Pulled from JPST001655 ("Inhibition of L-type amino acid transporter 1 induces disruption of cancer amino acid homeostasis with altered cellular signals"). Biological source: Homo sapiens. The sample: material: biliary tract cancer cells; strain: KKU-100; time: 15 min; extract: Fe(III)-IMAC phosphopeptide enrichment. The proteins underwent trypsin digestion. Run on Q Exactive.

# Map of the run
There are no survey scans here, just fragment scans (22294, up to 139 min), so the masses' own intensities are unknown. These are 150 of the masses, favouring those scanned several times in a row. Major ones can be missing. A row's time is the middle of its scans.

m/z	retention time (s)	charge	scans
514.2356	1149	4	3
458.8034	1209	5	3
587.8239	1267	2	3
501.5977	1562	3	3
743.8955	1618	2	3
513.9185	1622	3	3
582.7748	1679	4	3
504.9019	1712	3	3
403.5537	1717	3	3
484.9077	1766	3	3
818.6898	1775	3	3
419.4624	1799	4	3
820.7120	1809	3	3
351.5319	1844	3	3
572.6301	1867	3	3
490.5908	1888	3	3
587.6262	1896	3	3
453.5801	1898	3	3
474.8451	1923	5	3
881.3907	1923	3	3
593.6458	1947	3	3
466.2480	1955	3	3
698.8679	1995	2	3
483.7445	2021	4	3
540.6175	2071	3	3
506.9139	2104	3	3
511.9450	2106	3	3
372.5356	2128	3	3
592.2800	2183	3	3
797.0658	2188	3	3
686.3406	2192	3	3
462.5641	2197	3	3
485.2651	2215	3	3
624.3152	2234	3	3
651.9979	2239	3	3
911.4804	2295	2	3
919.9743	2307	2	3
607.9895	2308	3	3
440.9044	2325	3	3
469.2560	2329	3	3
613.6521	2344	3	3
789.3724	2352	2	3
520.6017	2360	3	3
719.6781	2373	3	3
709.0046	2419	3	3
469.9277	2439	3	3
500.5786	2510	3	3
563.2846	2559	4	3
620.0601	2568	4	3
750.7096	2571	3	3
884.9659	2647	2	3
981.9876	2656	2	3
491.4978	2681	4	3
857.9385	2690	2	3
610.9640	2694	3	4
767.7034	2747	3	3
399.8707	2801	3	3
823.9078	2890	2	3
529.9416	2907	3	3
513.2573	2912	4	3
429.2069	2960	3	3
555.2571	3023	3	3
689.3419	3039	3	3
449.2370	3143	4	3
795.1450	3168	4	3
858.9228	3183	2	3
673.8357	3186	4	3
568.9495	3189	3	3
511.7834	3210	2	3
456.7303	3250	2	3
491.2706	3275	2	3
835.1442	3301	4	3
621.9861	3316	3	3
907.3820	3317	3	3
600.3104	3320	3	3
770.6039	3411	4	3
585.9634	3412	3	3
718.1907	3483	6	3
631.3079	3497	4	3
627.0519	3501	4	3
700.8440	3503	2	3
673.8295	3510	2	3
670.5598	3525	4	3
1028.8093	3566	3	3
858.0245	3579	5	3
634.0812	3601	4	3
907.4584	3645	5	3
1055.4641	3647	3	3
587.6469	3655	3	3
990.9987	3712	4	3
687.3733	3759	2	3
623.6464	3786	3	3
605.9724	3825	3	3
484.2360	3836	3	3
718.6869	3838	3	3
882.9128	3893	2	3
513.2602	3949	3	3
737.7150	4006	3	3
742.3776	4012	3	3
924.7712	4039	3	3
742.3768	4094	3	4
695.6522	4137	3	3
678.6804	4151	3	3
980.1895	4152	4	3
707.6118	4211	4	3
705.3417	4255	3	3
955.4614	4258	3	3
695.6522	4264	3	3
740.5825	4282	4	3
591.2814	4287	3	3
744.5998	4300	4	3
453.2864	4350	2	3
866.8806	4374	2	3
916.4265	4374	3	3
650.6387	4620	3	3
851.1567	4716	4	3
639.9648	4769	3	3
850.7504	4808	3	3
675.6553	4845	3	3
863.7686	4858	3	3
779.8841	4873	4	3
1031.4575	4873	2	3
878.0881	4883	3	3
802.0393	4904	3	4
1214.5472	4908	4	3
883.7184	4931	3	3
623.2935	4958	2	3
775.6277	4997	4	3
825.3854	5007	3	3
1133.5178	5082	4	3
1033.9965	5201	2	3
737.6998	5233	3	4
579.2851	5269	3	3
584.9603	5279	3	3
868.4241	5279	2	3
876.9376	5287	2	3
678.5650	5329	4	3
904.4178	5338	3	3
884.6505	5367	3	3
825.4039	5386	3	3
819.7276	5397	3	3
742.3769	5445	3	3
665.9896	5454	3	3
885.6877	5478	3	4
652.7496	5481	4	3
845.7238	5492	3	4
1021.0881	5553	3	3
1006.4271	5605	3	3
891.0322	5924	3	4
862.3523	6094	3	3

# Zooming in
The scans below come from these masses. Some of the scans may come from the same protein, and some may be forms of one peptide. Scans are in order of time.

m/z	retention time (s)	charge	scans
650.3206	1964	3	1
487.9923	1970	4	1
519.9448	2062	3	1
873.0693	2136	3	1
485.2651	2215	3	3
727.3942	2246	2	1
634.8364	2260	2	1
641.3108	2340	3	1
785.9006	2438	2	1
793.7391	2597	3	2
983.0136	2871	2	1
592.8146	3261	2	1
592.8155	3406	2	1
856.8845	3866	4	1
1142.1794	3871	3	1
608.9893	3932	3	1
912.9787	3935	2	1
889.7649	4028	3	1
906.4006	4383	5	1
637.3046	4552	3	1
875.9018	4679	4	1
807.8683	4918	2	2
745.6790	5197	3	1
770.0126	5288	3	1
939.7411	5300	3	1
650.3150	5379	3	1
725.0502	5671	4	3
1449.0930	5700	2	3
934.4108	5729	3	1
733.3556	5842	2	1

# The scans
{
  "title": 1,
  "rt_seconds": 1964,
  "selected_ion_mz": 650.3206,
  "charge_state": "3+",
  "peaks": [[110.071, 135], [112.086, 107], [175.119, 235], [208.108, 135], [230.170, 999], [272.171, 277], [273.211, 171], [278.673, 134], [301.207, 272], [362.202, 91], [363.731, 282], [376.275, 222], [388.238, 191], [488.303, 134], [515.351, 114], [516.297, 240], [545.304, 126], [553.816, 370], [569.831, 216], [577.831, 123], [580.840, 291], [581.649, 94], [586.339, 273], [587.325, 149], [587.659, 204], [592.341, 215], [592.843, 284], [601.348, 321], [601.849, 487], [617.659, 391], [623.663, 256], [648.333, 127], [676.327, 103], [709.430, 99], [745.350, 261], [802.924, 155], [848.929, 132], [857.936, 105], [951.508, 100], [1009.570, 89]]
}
Ion assignments: {"376.275": "y(1)", "363.731": "y(4) 2+", "1009.570": "y(7)", "553.816": "y(8) 2+", "301.207": "b(1)", "388.238": "b(2)", "516.297": "b(3)", "676.327": "b(4)", "515.351": "y(2)-NH3", "709.430": "y(4)-NH3", "545.304": "y(8)-NH3 2+", "745.350": "b(5)-H3PO4", "273.211": "a(1)", "488.303": "a(3)", "648.333": "a(4)", "617.659": "precursor-H3PO4 3+", "110.071": "immonium H", "112.086": "immonium R-NH3", "230.170": "cleaved tag"}
Peptide candidates:
1) (tmt)-ASQC(cam)S(ph)PGPEGHRK(tmt) | very high

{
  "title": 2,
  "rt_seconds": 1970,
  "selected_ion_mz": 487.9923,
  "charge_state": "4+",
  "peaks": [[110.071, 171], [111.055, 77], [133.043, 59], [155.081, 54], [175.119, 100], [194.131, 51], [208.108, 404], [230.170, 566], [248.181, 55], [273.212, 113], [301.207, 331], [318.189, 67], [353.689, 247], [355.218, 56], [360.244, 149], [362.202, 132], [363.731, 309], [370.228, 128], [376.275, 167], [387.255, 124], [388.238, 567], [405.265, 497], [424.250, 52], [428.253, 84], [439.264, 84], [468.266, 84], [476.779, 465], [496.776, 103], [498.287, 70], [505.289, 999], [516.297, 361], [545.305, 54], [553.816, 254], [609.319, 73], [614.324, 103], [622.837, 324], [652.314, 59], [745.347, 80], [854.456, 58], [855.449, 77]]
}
The same neutral mass as scan 1, at another charge and at about the same time. Recurring here: that scan's b(1), b(2), b(3), y(1), y(4) 2+ and y(8) 2+.
Ion assignments: {"376.275": "y(1)", "363.731": "y(4) 2+", "428.253": "y(5) 2+", "476.779": "y(6) 2+", "318.189": "y(6) 3+", "505.289": "y(7) 2+", "553.816": "y(8) 2+", "301.207": "b(1)", "388.238": "b(2)", "516.297": "b(3)", "355.218": "y(4)-NH3 2+", "468.266": "y(6)-NH3 2+", "496.776": "y(7)-NH3 2+", "545.305": "y(8)-NH3 2+", "370.228": "b(2)-H2O", "498.287": "b(3)-H2O", "745.347": "b(5)-H3PO4", "273.212": "a(1)", "360.244": "a(2)", "155.081": "internal PG", "110.071": "immonium H", "133.043": "immonium C(cam)", "230.170": "cleaved tag"}
Peptide candidates:
1) (tmt)-ASQC(cam)S(ph)PGPEGHRK(tmt) | very high

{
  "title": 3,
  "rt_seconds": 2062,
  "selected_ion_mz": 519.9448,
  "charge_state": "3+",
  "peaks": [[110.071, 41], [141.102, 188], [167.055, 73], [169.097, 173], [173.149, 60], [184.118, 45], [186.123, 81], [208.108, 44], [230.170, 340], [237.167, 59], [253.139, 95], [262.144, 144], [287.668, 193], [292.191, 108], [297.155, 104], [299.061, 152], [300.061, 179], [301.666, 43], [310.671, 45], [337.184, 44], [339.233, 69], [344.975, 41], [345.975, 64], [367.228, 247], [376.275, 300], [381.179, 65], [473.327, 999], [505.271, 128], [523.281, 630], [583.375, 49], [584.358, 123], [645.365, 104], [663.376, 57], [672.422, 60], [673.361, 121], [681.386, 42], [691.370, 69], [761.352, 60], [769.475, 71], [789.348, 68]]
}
Ion assignments: {"376.275": "y(1)", "473.327": "y(2)", "237.167": "y(2) 2+", "672.422": "y(4)", "769.475": "y(5)", "367.228": "b(1)", "184.118": "b(1) 2+", "789.348": "b(5)", "583.375": "y(3)-H2O", "584.358": "y(3)-NH3", "523.281": "b(3)-H3PO4", "262.144": "b(3)-H3PO4 2+", "310.671": "b(4)-H3PO4 2+", "691.370": "b(5)-H3PO4", "339.233": "a(1)", "761.352": "a(5)", "141.102": "internal PA-CO", "169.097": "internal PA", "297.155": "internal PAQ", "337.184": "internal PAPA", "110.071": "immonium H", "230.170": "cleaved tag"}
Peptide candidates:
1) (tmt)-HSS(ph)PAPAQPK(tmt) | moderate
2) (tmt)-HS(ph)SPAPAQPK(tmt) | very low

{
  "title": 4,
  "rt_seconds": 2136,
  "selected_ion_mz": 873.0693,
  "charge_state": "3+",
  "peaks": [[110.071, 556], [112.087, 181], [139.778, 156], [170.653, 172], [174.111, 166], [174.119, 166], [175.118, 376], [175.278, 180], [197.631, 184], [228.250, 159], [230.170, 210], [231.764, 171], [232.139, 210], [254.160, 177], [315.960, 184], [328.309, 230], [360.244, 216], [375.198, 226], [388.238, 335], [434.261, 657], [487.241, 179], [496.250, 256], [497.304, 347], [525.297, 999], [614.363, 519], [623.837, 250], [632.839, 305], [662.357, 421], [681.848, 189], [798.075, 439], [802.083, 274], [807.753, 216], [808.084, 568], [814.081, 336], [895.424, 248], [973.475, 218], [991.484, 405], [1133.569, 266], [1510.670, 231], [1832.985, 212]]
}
Ion assignments: {"175.118": "y(1)", "232.139": "y(2)", "614.363": "y(6)", "434.261": "y(8) 2+", "388.238": "b(2)", "525.297": "b(3)", "662.357": "b(4)", "375.198": "b(5) 2+", "991.484": "b(7)", "496.250": "b(7) 2+", "632.839": "y(13)-H3PO4 2+", "973.475": "b(7)-H2O", "487.241": "b(7)-H2O 2+", "360.244": "a(2)", "497.304": "a(3)", "254.160": "internal PR", "110.071": "immonium H", "112.087": "immonium R-NH3", "230.170": "cleaved tag"}
Peptide candidates:
1) (tmt)-GTHHSQNPS(ph)PGSSS(ph)PRPSVVGR | moderate

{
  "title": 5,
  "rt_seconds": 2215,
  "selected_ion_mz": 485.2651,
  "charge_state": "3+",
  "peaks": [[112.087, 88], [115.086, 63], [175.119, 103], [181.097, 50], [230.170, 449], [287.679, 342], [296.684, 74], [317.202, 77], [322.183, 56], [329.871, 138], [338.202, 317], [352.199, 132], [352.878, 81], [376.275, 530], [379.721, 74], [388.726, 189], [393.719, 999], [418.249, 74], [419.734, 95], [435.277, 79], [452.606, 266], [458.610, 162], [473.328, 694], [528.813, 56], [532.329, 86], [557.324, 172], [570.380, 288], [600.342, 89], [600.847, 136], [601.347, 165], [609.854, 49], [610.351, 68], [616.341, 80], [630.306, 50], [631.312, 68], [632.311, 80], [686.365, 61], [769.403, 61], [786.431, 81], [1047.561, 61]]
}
Ion assignments: {"376.275": "y(1)", "473.328": "y(2)", "570.380": "y(3)", "317.202": "b(1)", "418.249": "b(2)", "287.679": "b(3) 2+", "352.199": "b(4) 2+", "557.324": "b(3)-NH3", "686.365": "b(4)-NH3", "786.431": "b(5)-H3PO4", "393.719": "b(5)-H3PO4 2+", "452.606": "precursor-H3PO4 3+", "112.087": "immonium R-NH3", "230.170": "cleaved tag"}
Peptide candidates:
1) (tmt)-STRET(ph)PPK(tmt) | very high

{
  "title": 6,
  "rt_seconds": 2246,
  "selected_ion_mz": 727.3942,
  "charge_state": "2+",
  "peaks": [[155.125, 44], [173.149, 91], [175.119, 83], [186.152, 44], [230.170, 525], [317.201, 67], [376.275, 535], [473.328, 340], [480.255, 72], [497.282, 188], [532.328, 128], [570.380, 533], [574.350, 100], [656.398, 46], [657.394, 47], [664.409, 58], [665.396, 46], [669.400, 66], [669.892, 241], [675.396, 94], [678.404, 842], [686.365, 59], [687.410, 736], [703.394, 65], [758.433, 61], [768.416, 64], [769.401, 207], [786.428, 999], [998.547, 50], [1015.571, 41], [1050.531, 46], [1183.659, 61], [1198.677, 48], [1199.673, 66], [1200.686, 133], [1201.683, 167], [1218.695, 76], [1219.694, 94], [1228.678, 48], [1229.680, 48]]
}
Same neutral mass as scan 5, in a different charge state. Shared peaks include scan 5's b(1), y(1), y(2) and y(3).
Ion assignments: {"376.275": "y(1)", "473.328": "y(2)", "570.380": "y(3)", "317.201": "b(1)", "574.350": "b(3)", "703.394": "b(4)", "686.365": "b(4)-NH3", "786.428": "b(5)-H3PO4", "675.396": "a(4)", "678.404": "precursor-H3PO4 2+", "230.170": "cleaved tag"}
Peptide candidates:
1) (tmt)-STRET(ph)PPK(tmt) | very high

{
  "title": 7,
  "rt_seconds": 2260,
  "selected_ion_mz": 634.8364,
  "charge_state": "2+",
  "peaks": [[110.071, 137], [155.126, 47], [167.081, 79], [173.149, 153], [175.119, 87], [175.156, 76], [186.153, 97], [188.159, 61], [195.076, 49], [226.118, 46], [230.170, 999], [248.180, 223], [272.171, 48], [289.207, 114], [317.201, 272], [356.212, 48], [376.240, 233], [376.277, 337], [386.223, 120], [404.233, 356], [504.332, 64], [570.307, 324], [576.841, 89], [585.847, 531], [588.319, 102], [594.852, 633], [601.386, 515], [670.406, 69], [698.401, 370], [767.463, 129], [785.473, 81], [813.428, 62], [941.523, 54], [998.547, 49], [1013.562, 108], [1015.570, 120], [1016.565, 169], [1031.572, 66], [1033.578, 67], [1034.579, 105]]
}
Ion assignments: {"376.277": "y(1)", "504.332": "y(2)", "601.386": "y(3)", "317.201": "b(1)", "404.233": "b(2)", "670.406": "y(4)-H3PO4", "767.463": "y(5)-H3PO4", "386.223": "b(2)-H2O", "570.307": "b(4)-H3PO4", "289.207": "a(1)", "376.240": "a(2)", "585.847": "precursor-H3PO4 2+", "226.118": "internal PQ", "230.170": "cleaved tag"}
Peptide candidates:
1) (tmt)-SSPS(ph)PQK(tmt) | very high

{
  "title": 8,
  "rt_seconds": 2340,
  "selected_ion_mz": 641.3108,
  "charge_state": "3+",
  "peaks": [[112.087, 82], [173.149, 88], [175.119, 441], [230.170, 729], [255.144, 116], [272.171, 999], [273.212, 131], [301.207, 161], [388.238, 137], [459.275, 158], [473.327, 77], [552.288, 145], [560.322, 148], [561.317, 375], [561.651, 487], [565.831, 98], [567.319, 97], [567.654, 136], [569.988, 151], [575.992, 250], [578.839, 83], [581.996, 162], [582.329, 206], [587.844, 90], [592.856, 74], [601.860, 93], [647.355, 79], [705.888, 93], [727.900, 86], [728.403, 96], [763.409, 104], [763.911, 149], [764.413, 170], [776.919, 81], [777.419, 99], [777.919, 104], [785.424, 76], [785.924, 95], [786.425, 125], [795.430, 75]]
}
Ion assignments: {"175.119": "y(1)", "272.171": "y(2)", "301.207": "b(1)", "388.238": "b(2)", "459.275": "b(3)", "560.322": "b(4)", "647.355": "b(5)", "255.144": "y(2)-NH3", "552.288": "y(5)-H3PO4", "587.844": "b(8)-H3PO4 2+", "273.212": "a(1)", "112.087": "immonium R-NH3", "230.170": "cleaved tag"}
Peptide candidates:
1) (tmt)-ASATST(ph)SK(tmt)PNS(ph)PR | low
2) (tmt)-ASATSTS(ph)K(tmt)PNS(ph)PR | low
3) (tmt)-ASATS(ph)TSK(tmt)PNS(ph)PR | very low

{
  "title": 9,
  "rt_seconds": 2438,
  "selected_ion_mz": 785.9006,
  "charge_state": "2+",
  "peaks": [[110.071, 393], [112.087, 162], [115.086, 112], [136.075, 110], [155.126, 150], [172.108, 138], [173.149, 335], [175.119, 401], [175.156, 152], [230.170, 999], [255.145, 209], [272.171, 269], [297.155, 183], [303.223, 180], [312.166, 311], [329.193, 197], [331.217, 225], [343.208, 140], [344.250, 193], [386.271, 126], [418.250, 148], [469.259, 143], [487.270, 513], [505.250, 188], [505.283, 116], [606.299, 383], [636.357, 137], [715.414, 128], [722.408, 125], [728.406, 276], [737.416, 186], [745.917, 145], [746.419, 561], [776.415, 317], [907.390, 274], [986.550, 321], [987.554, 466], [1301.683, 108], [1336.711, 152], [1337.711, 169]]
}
Ion assignments: {"175.119": "y(1)", "272.171": "y(2)", "343.208": "y(3)", "776.415": "y(7)", "986.550": "y(9)", "331.217": "b(1)", "418.250": "b(2)", "255.145": "y(2)-NH3", "487.270": "b(3)-H3PO4", "303.223": "a(1)", "297.155": "internal PAQ", "505.250": "internal PAQHA", "110.071": "immonium H", "112.087": "immonium R-NH3", "230.170": "cleaved tag"}
Peptide candidates:
1) (tmt)-TSS(ph)PIPAQHAPR | very high

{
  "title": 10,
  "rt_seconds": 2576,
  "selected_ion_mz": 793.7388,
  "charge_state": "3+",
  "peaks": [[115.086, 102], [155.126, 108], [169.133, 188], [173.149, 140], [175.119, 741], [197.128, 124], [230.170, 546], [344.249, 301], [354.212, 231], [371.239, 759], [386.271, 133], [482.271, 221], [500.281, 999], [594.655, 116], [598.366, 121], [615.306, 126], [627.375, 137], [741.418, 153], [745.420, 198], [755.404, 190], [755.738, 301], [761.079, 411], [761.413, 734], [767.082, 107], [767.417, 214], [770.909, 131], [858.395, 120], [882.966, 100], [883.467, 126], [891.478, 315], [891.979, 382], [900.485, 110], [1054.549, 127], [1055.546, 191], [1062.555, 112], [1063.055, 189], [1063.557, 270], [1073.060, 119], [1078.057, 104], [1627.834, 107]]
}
Ion assignments: {"175.119": "y(1)", "371.239": "y(3)", "500.281": "y(4)", "615.306": "y(5)", "858.395": "y(7)", "770.909": "y(11) 2+", "386.271": "b(1)", "761.413": "b(9) 2+", "354.212": "y(3)-NH3", "482.271": "y(4)-H2O", "627.375": "b(4)-H3PO4", "741.418": "b(5)-H3PO4", "598.366": "b(7)-H3PO4 2+", "891.478": "b(12)-H3PO4 2+", "761.079": "precursor-H3PO4 3+", "169.133": "internal PV-CO", "197.128": "internal PV", "230.170": "cleaved tag", "891.979": "b(12)-H3PO4 2+ iso1"}
Peptide candidates:
1) (tmt)-RT(ph)ASNPK(tmt)VENEDEPVR | low
2) (tmt)-RTAS(ph)NPK(tmt)VENEDEPVR | low

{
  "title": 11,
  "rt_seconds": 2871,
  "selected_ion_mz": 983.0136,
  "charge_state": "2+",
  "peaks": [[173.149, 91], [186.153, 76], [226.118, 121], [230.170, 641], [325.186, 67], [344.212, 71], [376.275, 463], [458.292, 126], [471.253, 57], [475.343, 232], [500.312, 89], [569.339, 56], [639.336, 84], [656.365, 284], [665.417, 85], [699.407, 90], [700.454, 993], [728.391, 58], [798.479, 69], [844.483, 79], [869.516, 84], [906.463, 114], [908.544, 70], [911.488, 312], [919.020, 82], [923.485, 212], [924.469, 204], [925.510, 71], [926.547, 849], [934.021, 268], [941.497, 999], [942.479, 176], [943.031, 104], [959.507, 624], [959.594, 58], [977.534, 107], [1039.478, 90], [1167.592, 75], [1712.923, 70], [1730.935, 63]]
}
Ion assignments: {"376.275": "y(1)", "475.343": "y(2)", "700.454": "y(4)", "926.547": "y(6)", "344.212": "b(1)", "500.312": "b(2)", "1039.478": "b(7)", "908.544": "y(6)-H2O", "569.339": "b(3)-H3PO4", "656.365": "b(4)-H3PO4", "941.497": "b(7)-H3PO4", "471.253": "b(7)-H3PO4 2+", "1167.592": "b(9)-H3PO4", "934.021": "precursor-H3PO4 2+", "226.118": "internal PQ", "325.186": "internal PQV", "230.170": "cleaved tag"}
Peptide candidates:
1) (tmt)-NRS(ph)SAVDPEPQVK(tmt) | low
2) (tmt)-NRSS(ph)AVDPEPQVK(tmt) | low

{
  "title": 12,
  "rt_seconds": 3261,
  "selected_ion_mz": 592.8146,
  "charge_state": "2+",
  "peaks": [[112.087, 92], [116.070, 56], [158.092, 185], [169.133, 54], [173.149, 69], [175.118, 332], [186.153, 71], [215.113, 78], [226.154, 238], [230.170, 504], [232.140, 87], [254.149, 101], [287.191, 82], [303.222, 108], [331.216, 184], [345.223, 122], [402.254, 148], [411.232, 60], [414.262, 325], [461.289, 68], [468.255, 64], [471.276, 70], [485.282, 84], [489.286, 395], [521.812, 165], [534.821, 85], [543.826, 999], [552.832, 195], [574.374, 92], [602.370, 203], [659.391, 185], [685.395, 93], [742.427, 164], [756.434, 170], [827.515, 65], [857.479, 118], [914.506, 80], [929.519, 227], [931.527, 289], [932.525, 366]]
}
Ion assignments: {"175.118": "y(1)", "232.140": "y(2)", "345.223": "y(3)", "331.216": "b(1)", "402.254": "b(2)", "489.286": "b(3)", "602.370": "b(4)", "659.391": "b(5)", "158.092": "y(1)-NH3", "215.113": "y(2)-NH3", "485.282": "y(5)-H3PO4", "685.395": "y(7)-H3PO4", "756.434": "y(8)-H3PO4", "471.276": "b(3)-H2O", "742.427": "b(6)-H3PO4", "303.222": "a(1)", "461.289": "a(3)", "574.374": "a(4)", "543.826": "precursor-H3PO4 2+", "112.087": "immonium R-NH3", "230.170": "cleaved tag"}
Peptide candidates:
1) (tmt)-TASIGT(ph)LGR | very high

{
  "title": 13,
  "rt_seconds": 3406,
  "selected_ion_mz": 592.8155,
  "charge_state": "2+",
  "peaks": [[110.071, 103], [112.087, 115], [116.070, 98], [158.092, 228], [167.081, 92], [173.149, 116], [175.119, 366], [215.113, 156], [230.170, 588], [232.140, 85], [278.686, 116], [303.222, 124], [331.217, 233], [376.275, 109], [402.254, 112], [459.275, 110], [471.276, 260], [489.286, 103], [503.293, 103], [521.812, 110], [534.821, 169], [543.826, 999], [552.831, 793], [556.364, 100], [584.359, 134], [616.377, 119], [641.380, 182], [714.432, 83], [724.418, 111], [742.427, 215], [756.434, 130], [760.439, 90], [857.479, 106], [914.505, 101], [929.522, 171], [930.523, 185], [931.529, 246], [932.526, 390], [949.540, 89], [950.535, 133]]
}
The same precursor as scan 12, but 2 min later. A modification may sit on another residue here, which would move the fragments between the two sites. The peaks in common include scan 12's b(1), b(2), y(1) and y(2).
Ion assignments: {"175.119": "y(1)", "232.140": "y(2)", "503.293": "y(5)", "616.377": "y(6)", "331.217": "b(1)", "402.254": "b(2)", "158.092": "y(1)-NH3", "215.113": "y(2)-NH3", "756.434": "y(8)-H3PO4", "471.276": "b(3)-H3PO4", "584.359": "b(4)-H3PO4", "641.380": "b(5)-H3PO4", "742.427": "b(6)-H3PO4", "303.222": "a(1)", "543.826": "precursor-H3PO4 2+", "112.087": "immonium R-NH3", "230.170": "cleaved tag"}
Peptide candidates:
1) (tmt)-TAS(ph)IGTLGR | very high

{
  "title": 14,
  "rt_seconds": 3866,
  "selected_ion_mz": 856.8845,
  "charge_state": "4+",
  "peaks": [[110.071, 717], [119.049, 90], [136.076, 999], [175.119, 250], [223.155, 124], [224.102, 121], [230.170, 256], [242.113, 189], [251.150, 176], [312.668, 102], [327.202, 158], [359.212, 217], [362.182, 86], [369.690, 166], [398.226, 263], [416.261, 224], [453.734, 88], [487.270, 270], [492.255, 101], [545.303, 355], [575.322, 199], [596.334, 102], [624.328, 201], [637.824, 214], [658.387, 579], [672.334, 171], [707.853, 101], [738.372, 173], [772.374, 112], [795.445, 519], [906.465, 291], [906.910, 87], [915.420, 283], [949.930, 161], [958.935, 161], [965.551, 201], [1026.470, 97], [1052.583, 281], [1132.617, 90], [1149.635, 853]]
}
Ion assignments: {"175.119": "y(1)", "416.261": "y(3)", "545.303": "y(4)", "658.387": "y(5)", "795.445": "y(6)", "398.226": "y(6) 2+", "965.551": "y(8)", "1052.583": "y(9)", "1149.635": "y(10)", "575.322": "y(10) 2+", "359.212": "b(1)", "487.270": "b(2)", "624.328": "b(3)", "312.668": "b(3) 2+", "738.372": "b(4)", "369.690": "b(4) 2+", "1132.617": "y(10)-NH3", "906.465": "b(6)-H3PO4", "453.734": "b(6)-H3PO4 2+", "637.824": "b(9)-H3PO4 2+", "596.334": "a(3)", "223.155": "internal IH-CO", "224.102": "internal PSG-H2O", "242.113": "internal PSG", "251.150": "internal IH", "492.255": "internal PSGIH", "110.071": "immonium H", "136.076": "immonium Y", "230.170": "cleaved tag"}
Peptide candidates:
1) (tmt)-EQHNVS(ph)PRDS(ph)AEGNDSYPSGIHLELQR | low
2) (tmt)-EQHNVS(ph)PRDSAEGNDS(ph)YPSGIHLELQR | very low
3) (tmt)-EQHNVS(ph)PRDSAEGNDSY(ph)PSGIHLELQR | very low

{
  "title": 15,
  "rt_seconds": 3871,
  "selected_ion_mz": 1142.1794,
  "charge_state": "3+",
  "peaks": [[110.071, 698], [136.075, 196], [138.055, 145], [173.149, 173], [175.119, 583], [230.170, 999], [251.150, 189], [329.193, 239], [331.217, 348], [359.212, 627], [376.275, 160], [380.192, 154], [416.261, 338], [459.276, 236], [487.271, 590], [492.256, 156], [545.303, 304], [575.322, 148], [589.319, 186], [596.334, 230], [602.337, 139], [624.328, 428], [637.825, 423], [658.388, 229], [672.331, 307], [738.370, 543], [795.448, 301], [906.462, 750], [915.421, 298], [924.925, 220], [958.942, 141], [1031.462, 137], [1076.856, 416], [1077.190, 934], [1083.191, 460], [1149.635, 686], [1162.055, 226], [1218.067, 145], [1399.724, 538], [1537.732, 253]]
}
Ion assignments: {"175.119": "y(1)", "416.261": "y(3)", "545.303": "y(4)", "658.388": "y(5)", "795.448": "y(6)", "1149.635": "y(10)", "575.322": "y(10) 2+", "1399.724": "y(12)", "359.212": "b(1)", "487.271": "b(2)", "624.328": "b(3)", "738.370": "b(4)", "1162.055": "y(21)-H3PO4 2+", "906.462": "b(6)-H3PO4", "637.825": "b(9)-H3PO4 2+", "331.217": "a(1)", "459.276": "a(2)", "596.334": "a(3)", "251.150": "internal IH", "380.192": "internal HLE", "492.256": "internal PSGIH", "110.071": "immonium H", "136.075": "immonium Y", "230.170": "cleaved tag"}
Peptide candidates:
1) (tmt)-EQHNVS(ph)PRDS(ph)AEGNDSYPSGIHLELQR | high

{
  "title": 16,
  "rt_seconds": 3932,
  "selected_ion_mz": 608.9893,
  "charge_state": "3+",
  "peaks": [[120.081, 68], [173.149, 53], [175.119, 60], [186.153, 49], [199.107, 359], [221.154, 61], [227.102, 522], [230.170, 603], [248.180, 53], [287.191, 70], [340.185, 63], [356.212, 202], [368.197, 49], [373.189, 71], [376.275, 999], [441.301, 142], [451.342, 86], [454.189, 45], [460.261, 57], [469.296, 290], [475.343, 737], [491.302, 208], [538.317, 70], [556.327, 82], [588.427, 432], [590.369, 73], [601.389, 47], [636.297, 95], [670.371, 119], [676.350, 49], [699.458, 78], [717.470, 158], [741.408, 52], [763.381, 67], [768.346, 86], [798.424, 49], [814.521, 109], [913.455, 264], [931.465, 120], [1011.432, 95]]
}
Ion assignments: {"376.275": "y(1)", "475.343": "y(2)", "588.427": "y(3)", "717.470": "y(4)", "814.521": "y(5)", "287.191": "b(1)", "454.189": "b(2)", "768.346": "b(5)", "1011.432": "b(8)", "699.458": "y(4)-H2O", "356.212": "b(2)-H3PO4", "469.296": "b(3)-H3PO4", "556.327": "b(4)-H3PO4", "636.297": "b(4)-H2O", "670.371": "b(5)-H3PO4", "741.408": "b(6)-H3PO4", "798.424": "b(7)-H3PO4", "913.455": "b(8)-H3PO4", "199.107": "internal PE-CO", "227.102": "internal PE", "340.185": "internal PEI", "230.170": "cleaved tag"}
Peptide candidates:
1) (tmt)-GS(ph)LSNAGDPEIVK(tmt) | very high

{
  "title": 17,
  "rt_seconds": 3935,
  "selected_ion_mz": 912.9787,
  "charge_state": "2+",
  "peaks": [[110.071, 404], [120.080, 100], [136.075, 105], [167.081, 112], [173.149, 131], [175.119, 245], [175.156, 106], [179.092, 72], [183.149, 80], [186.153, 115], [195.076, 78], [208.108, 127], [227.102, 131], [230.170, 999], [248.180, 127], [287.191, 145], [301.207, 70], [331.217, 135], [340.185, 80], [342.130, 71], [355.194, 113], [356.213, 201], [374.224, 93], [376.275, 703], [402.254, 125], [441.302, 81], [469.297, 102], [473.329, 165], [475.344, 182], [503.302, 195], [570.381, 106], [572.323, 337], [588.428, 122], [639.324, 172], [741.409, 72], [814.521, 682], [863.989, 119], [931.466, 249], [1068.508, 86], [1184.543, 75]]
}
Same neutral mass as scan 16, in a different charge state and at about the same time. A modification may sit on another residue here, which would move the fragments between the two sites. Recurring here: that scan's b(1), y(1), y(2), y(3) and y(5).
Ion assignments: {"376.275": "y(1)", "475.344": "y(2)", "588.428": "y(3)", "814.521": "y(5)", "287.191": "b(1)", "374.224": "b(2)", "356.213": "b(2)-H2O", "469.297": "b(3)-H2O", "741.409": "b(6)-H3PO4", "863.989": "precursor-H3PO4 2+", "340.185": "internal PEI", "342.130": "internal DPE", "230.170": "cleaved tag"}
Peptide candidates:
1) (tmt)-GSLS(ph)NAGDPEIVK(tmt) | moderate
2) (tmt)-GS(ph)LSNAGDPEIVK(tmt) | very low

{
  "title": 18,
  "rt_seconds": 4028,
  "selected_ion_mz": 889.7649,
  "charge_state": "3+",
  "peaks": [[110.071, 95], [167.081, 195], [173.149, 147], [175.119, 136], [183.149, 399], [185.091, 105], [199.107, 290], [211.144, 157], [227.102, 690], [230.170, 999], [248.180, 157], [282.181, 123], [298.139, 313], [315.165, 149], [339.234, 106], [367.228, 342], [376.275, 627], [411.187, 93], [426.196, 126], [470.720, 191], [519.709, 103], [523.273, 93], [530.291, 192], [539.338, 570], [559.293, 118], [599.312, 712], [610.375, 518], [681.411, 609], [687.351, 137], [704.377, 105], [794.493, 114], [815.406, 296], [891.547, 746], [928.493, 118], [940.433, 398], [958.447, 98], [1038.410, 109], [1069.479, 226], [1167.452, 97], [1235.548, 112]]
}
Ion assignments: {"376.275": "y(1)", "539.338": "y(2)", "610.375": "y(3)", "681.411": "y(4)", "794.493": "y(5)", "891.547": "y(6)", "367.228": "b(1)", "530.291": "b(2)", "1038.410": "b(6)", "519.709": "b(6) 2+", "1167.452": "b(7)", "599.312": "b(3)-H3PO4", "940.433": "b(6)-H3PO4", "470.720": "b(6)-H3PO4 2+", "339.234": "a(1)", "167.081": "internal PS-H2O", "183.149": "internal PI-CO", "185.091": "internal PS", "199.107": "internal PE-CO", "211.144": "internal PI", "227.102": "internal PE", "282.181": "internal PIA", "298.139": "internal PEA", "411.187": "internal EPSP", "426.196": "internal PEAQ", "110.071": "immonium H", "230.170": "cleaved tag"}
Peptide candidates:
1) (tmt)-HYS(ph)PEDEPSPEAQPIAAYK(tmt) | very high

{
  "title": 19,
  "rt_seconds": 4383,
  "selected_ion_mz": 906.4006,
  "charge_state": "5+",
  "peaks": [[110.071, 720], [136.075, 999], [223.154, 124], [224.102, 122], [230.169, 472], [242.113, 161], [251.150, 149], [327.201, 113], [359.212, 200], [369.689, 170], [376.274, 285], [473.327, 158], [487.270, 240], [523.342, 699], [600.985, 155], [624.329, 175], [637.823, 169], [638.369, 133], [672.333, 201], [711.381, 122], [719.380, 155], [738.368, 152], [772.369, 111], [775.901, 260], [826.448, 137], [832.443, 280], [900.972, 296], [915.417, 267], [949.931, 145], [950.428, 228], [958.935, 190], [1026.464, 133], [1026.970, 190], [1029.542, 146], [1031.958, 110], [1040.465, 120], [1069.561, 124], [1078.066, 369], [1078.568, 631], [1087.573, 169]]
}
Ion assignments: {"376.274": "y(1)", "523.342": "y(2)", "638.369": "y(3)", "826.448": "y(5)", "359.212": "b(1)", "487.270": "b(2)", "624.329": "b(3)", "738.368": "b(4)", "369.689": "b(4) 2+", "711.381": "y(10)-H3PO4 2+", "775.901": "y(11)-H3PO4 2+", "832.443": "y(12)-H3PO4 2+", "900.972": "y(13)-H3PO4 2+", "1029.542": "y(16)-H3PO4 2+", "1078.066": "y(17)-H3PO4 2+", "637.823": "b(9)-H3PO4 2+", "223.154": "internal IH-CO", "224.102": "internal PSG-H2O", "242.113": "internal PSG", "251.150": "internal IH", "110.071": "immonium H", "136.075": "immonium Y", "230.169": "cleaved tag", "1078.568": "y(17)-H3PO4 2+ iso1"}
Peptide candidates:
1) (tmt)-EQHNVS(ph)PRDSAEGNDS(ph)YPSGIHLELQRES(ph)STDFK(tmt) | very low
2) (tmt)-EQHNVS(ph)PRDS(ph)AEGNDSYPSGIHLELQRES(ph)STDFK(tmt) | very low
3) (tmt)-EQHNVS(ph)PRDSAEGNDSY(ph)PSGIHLELQRES(ph)STDFK(tmt) | very low

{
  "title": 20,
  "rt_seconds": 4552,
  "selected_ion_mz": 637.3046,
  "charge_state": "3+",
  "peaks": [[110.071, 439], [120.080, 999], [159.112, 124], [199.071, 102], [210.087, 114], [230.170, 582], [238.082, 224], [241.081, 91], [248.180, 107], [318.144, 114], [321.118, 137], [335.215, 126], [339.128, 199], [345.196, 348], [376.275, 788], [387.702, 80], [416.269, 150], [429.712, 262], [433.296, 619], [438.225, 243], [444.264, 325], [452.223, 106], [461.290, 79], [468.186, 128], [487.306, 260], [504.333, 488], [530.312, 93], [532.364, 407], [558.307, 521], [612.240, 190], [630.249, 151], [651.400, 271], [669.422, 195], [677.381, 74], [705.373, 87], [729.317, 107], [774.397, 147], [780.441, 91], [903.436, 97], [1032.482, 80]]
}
Ion assignments: {"376.275": "y(1)", "504.333": "y(2)", "651.400": "y(3)", "780.441": "y(4)", "345.196": "b(1)", "444.264": "b(2)", "558.307": "b(3)", "705.373": "b(4)", "487.306": "y(2)-NH3", "774.397": "b(5)-H3PO4", "903.436": "b(6)-H3PO4", "1032.482": "b(7)-H3PO4", "416.269": "a(2)", "530.312": "a(3)", "677.381": "a(4)", "120.080": "immonium F", "230.170": "cleaved tag"}
Peptide candidates:
1) (tmt)-DVNFS(ph)EEEFQK(tmt) | very high

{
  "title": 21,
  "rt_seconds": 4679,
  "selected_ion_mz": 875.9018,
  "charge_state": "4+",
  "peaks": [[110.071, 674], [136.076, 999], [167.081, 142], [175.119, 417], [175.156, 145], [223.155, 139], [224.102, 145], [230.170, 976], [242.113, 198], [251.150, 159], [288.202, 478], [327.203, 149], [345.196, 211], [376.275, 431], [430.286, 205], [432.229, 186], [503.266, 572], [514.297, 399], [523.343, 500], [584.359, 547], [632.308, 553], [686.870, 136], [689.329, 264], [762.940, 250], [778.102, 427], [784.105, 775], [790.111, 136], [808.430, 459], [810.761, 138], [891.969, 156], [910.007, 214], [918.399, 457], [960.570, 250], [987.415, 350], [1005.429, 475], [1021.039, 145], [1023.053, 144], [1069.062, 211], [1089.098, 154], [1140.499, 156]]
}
Ion assignments: {"376.275": "y(1)", "523.343": "y(2)", "345.196": "b(1)", "432.229": "b(2)", "503.266": "b(3)", "632.308": "b(4)", "689.329": "b(5)", "918.399": "b(7)", "1005.429": "b(8)", "987.415": "b(8)-H2O", "223.155": "internal IH-CO", "251.150": "internal IH", "110.071": "immonium H", "136.076": "immonium Y", "230.170": "cleaved tag"}
Peptide candidates:
1) (tmt)-DSAEGNDSYPS(ph)GIHLELQRESST(ph)DFK(tmt) | very low
2) (tmt)-DSAEGNDSYPSGIHLELQRES(ph)ST(ph)DFK(tmt) | very low
3) (tmt)-DSAEGNDSYPS(ph)GIHLELQRESS(ph)TDFK(tmt) | very low
4) (tmt)-DSAEGNDSYPSGIHLELQRES(ph)S(ph)TDFK(tmt) | very low

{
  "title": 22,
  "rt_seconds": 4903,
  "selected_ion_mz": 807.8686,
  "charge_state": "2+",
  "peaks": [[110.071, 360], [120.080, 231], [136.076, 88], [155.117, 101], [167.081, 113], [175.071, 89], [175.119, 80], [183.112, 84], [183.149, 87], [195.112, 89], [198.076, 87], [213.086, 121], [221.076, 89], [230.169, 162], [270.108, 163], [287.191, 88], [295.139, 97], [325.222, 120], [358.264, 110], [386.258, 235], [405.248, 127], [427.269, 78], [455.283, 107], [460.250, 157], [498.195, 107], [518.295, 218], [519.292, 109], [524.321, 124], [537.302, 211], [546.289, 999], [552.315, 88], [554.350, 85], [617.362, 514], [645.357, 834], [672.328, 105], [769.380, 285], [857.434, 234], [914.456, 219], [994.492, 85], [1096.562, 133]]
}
Ion assignments: {"221.076": "y(2)", "287.191": "b(1)", "386.258": "b(2)", "546.289": "b(3)", "645.357": "b(4)", "857.434": "b(6)", "914.456": "b(7)", "1096.562": "b(9)-H3PO4", "358.264": "a(2)", "518.295": "a(3)", "617.362": "a(4)", "175.071": "internal SS", "213.086": "internal PN(deam)", "270.108": "internal PN(deam)G", "230.169": "cleaved tag"}
Peptide candidates:
1) (tmt)-GVC(cam)VPN(deam)GLS(ph)LSSD | very low

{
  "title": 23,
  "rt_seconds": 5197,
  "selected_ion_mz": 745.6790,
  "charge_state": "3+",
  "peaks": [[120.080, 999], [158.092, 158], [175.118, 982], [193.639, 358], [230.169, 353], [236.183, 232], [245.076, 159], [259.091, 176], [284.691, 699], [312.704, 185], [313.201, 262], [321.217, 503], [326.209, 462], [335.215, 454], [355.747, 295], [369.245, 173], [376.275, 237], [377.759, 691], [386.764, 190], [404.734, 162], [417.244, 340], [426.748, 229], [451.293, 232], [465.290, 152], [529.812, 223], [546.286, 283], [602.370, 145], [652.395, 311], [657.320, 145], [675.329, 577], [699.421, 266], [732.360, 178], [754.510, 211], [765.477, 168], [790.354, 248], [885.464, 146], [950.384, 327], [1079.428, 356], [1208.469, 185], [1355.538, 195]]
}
Ion assignments: {"175.118": "y(1)", "417.244": "y(3)", "546.286": "y(4)", "675.329": "y(5)", "790.354": "y(6)", "950.384": "y(7)", "1079.428": "y(8)", "1208.469": "y(9)", "1355.538": "y(10)", "193.639": "b(1) 2+", "158.092": "y(1)-NH3", "657.320": "y(5)-H2O", "284.691": "b(3)-H3PO4 2+", "335.215": "b(4)-H3PO4 2+", "465.290": "b(6)-H3PO4 2+", "529.812": "b(7)-H3PO4 2+", "245.076": "internal DE", "259.091": "internal EE", "120.080": "immonium F", "230.169": "cleaved tag"}
Peptide candidates:
1) (tmt)-RLS(ph)TIFEEC(cam)DEELER | high
2) (tmt)-RLST(ph)IFEEC(cam)DEELER | very low

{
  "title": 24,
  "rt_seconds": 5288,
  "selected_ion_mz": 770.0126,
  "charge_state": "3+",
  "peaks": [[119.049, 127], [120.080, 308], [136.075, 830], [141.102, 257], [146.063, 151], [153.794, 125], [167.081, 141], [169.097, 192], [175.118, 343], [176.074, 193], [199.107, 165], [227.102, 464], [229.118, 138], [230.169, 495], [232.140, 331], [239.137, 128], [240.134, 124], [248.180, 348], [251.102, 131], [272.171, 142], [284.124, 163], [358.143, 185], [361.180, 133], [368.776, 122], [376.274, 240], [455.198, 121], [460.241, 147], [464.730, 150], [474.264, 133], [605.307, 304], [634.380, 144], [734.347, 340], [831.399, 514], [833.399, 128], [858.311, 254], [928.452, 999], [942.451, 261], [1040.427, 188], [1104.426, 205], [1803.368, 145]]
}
Ion assignments: {"175.118": "y(1)", "232.140": "y(2)", "361.180": "y(3)", "474.264": "y(4)", "605.307": "y(5)", "734.347": "y(6)", "831.399": "y(7)", "928.452": "y(8)", "464.730": "y(8) 2+", "1104.426": "b(7)", "460.241": "b(2)-H3PO4", "858.311": "b(5)-H2O", "1040.427": "b(7)-CH4SO", "199.107": "internal PE-CO", "227.102": "internal PE", "229.118": "internal LD", "358.143": "internal PEM", "455.198": "internal PPEM", "136.075": "immonium Y", "230.169": "cleaved tag"}
Peptide candidates:
1) (tmt)-T(ph)M(ox)C(cam)GTLDYLPPEMIEGR | high
2) (tmt)-TM(ox)C(cam)GT(ph)LDYLPPEMIEGR | very low

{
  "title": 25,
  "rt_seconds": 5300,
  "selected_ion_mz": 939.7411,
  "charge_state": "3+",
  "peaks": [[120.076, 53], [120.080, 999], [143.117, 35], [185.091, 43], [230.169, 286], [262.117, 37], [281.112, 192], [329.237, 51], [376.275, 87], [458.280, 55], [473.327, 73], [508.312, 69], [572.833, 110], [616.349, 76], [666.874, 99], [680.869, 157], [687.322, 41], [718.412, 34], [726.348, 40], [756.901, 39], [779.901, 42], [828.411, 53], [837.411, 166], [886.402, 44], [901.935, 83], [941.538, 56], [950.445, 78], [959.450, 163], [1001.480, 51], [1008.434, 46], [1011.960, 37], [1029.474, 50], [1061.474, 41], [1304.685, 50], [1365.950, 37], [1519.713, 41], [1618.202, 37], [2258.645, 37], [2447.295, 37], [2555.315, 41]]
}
Ion assignments: {"281.112": "y(2)", "329.237": "b(1)", "458.280": "b(2)", "508.312": "b(5) 2+", "572.833": "b(6) 2+", "616.349": "b(7) 2+", "680.869": "b(8) 2+", "886.402": "b(11) 2+", "1008.434": "b(13) 2+", "779.901": "b(10)-H3PO4 2+", "837.411": "b(11)-H3PO4 2+", "901.935": "b(12)-H3PO4 2+", "959.450": "b(13)-H3PO4 2+", "1061.474": "b(15)-H3PO4 2+", "262.117": "internal GFG", "120.080": "immonium F", "230.169": "cleaved tag"}
Peptide candidates:
1) (tmt)-VEAK(tmt)EESEES(ph)DEDM(ox)GFGLFD | very high

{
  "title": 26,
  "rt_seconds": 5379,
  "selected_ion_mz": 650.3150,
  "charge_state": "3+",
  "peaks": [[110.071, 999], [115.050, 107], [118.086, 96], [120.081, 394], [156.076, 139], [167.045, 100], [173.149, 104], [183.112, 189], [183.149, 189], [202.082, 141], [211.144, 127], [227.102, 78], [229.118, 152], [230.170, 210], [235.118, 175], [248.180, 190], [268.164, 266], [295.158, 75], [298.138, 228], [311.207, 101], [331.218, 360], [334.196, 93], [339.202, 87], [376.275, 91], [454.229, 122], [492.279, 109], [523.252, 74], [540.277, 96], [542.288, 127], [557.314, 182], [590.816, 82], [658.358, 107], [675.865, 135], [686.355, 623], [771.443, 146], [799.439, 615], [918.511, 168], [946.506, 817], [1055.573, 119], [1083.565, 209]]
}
Ion assignments: {"118.086": "y(1)", "331.218": "b(1)", "557.314": "b(3)", "686.355": "b(4)", "799.439": "b(5)", "946.506": "b(6)", "1083.565": "b(7)", "542.288": "b(7) 2+", "590.816": "b(8) 2+", "675.865": "b(10) 2+", "229.118": "y(2)-NH3", "658.358": "a(4)", "771.443": "a(5)", "918.511": "a(6)", "1055.573": "a(7)", "183.149": "internal PL-CO", "211.144": "internal PL", "227.102": "internal PE", "235.118": "internal HP", "268.164": "internal PLG", "339.202": "internal PLGA", "454.229": "internal PLGAD", "110.071": "immonium H", "120.081": "immonium F", "230.170": "cleaved tag"}
Peptide candidates:
1) (tmt)-TPEELFHPLGADS(ph)QV | very high

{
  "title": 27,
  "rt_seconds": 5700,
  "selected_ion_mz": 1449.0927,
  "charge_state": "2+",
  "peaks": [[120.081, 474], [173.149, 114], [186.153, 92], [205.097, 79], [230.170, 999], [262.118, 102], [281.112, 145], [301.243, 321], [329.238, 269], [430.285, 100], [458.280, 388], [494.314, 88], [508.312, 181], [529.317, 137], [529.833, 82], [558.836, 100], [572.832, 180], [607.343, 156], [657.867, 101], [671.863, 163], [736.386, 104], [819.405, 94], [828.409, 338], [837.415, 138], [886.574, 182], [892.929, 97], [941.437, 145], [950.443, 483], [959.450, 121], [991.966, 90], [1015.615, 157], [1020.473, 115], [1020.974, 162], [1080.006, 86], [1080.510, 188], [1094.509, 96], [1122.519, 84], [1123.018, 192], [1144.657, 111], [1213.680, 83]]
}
Compared with scan 25, the neutral mass is about 79.97 Da heavier. Recurring here: scan 25's b(1), b(2) and y(2).
Ion assignments: {"281.112": "y(2)", "329.238": "b(1)", "458.280": "b(2)", "529.317": "b(3)", "886.574": "b(4)", "1015.615": "b(5)", "1144.657": "b(6)", "1213.680": "b(7)-H3PO4", "301.243": "a(1)", "430.285": "a(2)", "262.118": "internal GFG", "120.081": "immonium F", "230.170": "cleaved tag"}
Peptide candidates:
1) (tmt)-VEAK(tmt)EES(ph)EES(ph)DEDM(ox)GFGLFD | high

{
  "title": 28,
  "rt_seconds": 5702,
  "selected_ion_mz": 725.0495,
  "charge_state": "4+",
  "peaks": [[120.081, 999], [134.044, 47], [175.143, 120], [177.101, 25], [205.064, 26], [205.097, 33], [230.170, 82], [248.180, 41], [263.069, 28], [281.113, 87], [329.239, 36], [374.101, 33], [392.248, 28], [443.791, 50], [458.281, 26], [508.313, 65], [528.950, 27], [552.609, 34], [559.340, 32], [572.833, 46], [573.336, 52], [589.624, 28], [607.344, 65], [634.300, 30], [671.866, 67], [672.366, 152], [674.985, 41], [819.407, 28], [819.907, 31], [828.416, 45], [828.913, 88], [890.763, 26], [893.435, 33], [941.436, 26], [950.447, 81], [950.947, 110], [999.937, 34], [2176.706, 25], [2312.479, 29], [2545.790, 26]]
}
Same neutral mass as scan 27, at another charge and at about the same time. Shared peaks include that scan's b(1), b(2) and y(2).
Ion assignments: {"134.044": "y(1)", "281.113": "y(2)", "329.239": "b(1)", "458.281": "b(2)", "443.791": "b(4) 2+", "508.313": "b(5) 2+", "572.833": "b(6) 2+", "607.344": "b(7)-H3PO4 2+", "671.866": "b(8)-H3PO4 2+", "177.101": "internal GF-CO", "205.064": "internal M(ox)G", "205.097": "internal GF", "263.069": "internal DM(ox)", "120.081": "immonium F", "230.170": "cleaved tag", "573.336": "b(6) 2+ iso1"}
Peptide candidates:
1) (tmt)-VEAK(tmt)EES(ph)EES(ph)DEDM(ox)GFGLFD | high

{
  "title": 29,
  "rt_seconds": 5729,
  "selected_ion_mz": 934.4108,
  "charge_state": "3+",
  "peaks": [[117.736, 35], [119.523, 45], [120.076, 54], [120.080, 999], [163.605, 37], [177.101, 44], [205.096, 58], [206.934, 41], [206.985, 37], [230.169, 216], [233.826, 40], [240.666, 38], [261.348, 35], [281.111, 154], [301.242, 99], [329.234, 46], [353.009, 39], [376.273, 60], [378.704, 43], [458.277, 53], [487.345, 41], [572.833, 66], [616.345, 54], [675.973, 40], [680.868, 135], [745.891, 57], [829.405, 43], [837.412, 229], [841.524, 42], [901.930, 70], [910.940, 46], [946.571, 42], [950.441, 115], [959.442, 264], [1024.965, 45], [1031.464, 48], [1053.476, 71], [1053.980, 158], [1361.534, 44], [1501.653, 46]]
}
Relative to scan 25, this peptide measures about 15.99 Da lighter. Recurring here: that scan's b(1), b(2), b(6) 2+, b(7) 2+, b(8) 2+ and y(2).
Ion assignments: {"281.111": "y(2)", "329.234": "b(1)", "458.277": "b(2)", "572.833": "b(6) 2+", "616.345": "b(7) 2+", "680.868": "b(8) 2+", "837.412": "b(11)-H3PO4 2+", "901.930": "b(12)-H3PO4 2+", "959.442": "b(13)-H3PO4 2+", "1024.965": "b(14)-H3PO4 2+", "1053.476": "b(15)-H3PO4 2+", "301.242": "a(1)", "177.101": "internal GF-CO", "205.096": "internal GF", "120.080": "immonium F", "230.169": "cleaved tag", "1053.980": "b(15)-H3PO4 2+ iso1"}
Peptide candidates:
1) (tmt)-VEAK(tmt)EESEES(ph)DEDMGFGLFD | very high

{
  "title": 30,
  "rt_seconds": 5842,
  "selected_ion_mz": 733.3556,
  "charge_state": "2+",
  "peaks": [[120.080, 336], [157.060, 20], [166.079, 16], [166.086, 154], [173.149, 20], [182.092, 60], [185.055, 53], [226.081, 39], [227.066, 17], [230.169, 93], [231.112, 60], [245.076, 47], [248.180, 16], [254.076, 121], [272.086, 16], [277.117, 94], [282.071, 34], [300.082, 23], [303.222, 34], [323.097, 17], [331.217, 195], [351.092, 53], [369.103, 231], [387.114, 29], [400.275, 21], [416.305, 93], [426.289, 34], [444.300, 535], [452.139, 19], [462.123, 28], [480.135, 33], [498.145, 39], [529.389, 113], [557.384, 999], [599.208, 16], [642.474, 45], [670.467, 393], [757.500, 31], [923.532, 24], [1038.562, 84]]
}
Ion assignments: none made
Peptide candidates: no confident match

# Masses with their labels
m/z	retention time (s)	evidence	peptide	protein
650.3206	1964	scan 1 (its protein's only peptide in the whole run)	(tmt)-ASQC(cam)S(ph)PGPEGHRK(tmt)	BICRAL (rests on one peptide)
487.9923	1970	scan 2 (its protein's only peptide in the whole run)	(tmt)-ASQC(cam)S(ph)PGPEGHRK(tmt)	BICRAL (rests on one peptide)
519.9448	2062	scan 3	(tmt)-HSS(ph)PAPAQPK(tmt) (site uncertain)	USP31
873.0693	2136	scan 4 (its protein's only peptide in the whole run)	(tmt)-GTHHSQNPS(ph)PGSSS(ph)PRPSVVGR (uncertain)	RTTN, if the peptide is right (rests on one peptide)
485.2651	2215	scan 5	(tmt)-STRET(ph)PPK(tmt)	HP1BP3
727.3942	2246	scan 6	(tmt)-STRET(ph)PPK(tmt)	HP1BP3
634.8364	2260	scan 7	(tmt)-SSPS(ph)PQK(tmt)	USP31 (or a close relative)
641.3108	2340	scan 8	(tmt)-ASATST(ph)SK(tmt)PNS(ph)PR (site uncertain)	USP31
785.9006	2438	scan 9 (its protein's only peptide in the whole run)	(tmt)-TSS(ph)PIPAQHAPR	RNF31 (rests on one peptide)
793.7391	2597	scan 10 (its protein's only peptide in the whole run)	(tmt)-RT(ph)ASNPK(tmt)VENEDEPVR (site uncertain)	PI4KB (rests on one peptide)
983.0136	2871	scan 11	(tmt)-NRS(ph)SAVDPEPQVK(tmt) (site uncertain)	HP1BP3
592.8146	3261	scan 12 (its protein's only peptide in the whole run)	(tmt)-TASIGT(ph)LGR	NEO1 (rests on one peptide)
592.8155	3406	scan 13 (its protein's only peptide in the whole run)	(tmt)-TAS(ph)IGTLGR	NEO1 (rests on one peptide)
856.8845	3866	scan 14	(tmt)-EQHNVS(ph)PRDS(ph)AEGNDSYPSGIHLELQR (site uncertain)	SLC26A2
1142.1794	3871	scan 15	(tmt)-EQHNVS(ph)PRDS(ph)AEGNDSYPSGIHLELQR	SLC26A2
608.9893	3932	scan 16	(tmt)-GS(ph)LSNAGDPEIVK(tmt)	NRDC
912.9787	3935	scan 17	(tmt)-GSLS(ph)NAGDPEIVK(tmt) (site uncertain)	NRDC
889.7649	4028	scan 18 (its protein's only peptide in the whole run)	(tmt)-HYS(ph)PEDEPSPEAQPIAAYK(tmt)	Uncharacterized protein FLJ45252 (Q6ZSR9) (rests on one peptide)
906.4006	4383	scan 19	(tmt)-EQHNVS(ph)PRDSAEGNDS(ph)YPSGIHLELQRES(ph)STDFK(tmt) (only a guess)	SLC26A2, if the peptide is right
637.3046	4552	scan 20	(tmt)-DVNFS(ph)EEEFQK(tmt)	RILPL1
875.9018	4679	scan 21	(tmt)-DSAEGNDSYPS(ph)GIHLELQRESST(ph)DFK(tmt) (only a guess)	SLC26A2, if the peptide is right
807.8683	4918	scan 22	(tmt)-GVC(cam)VPN(deam)GLS(ph)LSSD (only a guess)	SLC26A2, if the peptide is right
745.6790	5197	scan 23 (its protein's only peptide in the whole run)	(tmt)-RLS(ph)TIFEEC(cam)DEELER (site uncertain)	KIAA1217 (rests on one peptide)
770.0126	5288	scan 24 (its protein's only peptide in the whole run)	(tmt)-T(ph)M(ox)C(cam)GTLDYLPPEMIEGR (site uncertain)	AURKB (or a close relative) (rests on one peptide)
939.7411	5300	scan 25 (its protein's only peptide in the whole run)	(tmt)-VEAK(tmt)EESEES(ph)DEDM(ox)GFGLFD	RPLP0P6 (or a close relative) (rests on one peptide)
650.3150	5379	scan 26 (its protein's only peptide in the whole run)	(tmt)-TPEELFHPLGADS(ph)QV	SLC2A1 (rests on one peptide)
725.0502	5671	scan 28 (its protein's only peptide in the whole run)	(tmt)-VEAK(tmt)EES(ph)EES(ph)DEDM(ox)GFGLFD	RPLP0P6 (or a close relative) (rests on one peptide)
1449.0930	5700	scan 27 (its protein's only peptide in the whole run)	(tmt)-VEAK(tmt)EES(ph)EES(ph)DEDM(ox)GFGLFD	RPLP0P6 (or a close relative) (rests on one peptide)
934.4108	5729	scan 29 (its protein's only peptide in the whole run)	(tmt)-VEAK(tmt)EESEES(ph)DEDMGFGLFD	RPLP0P6 (or a close relative) (rests on one peptide)
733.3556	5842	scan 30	unknown	-

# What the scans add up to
- Scans 3, 7 and 8: 3 peptides of Ubiquitin carboxyl-terminal hydrolase 31 (USP31, Q70CQ4). These scans cover residues 1087-1096, 1108-1114 and 1168-1180 of its 1352 residues. 1 of the peptides could also come from a close relative.
- Scans 5, 6 and 11: 2 peptides of Heterochromatin protein 1-binding protein 3 (HP1BP3, Q5SSJ5). These scans cover residues 47-54 and 246-258 of its 553 residues.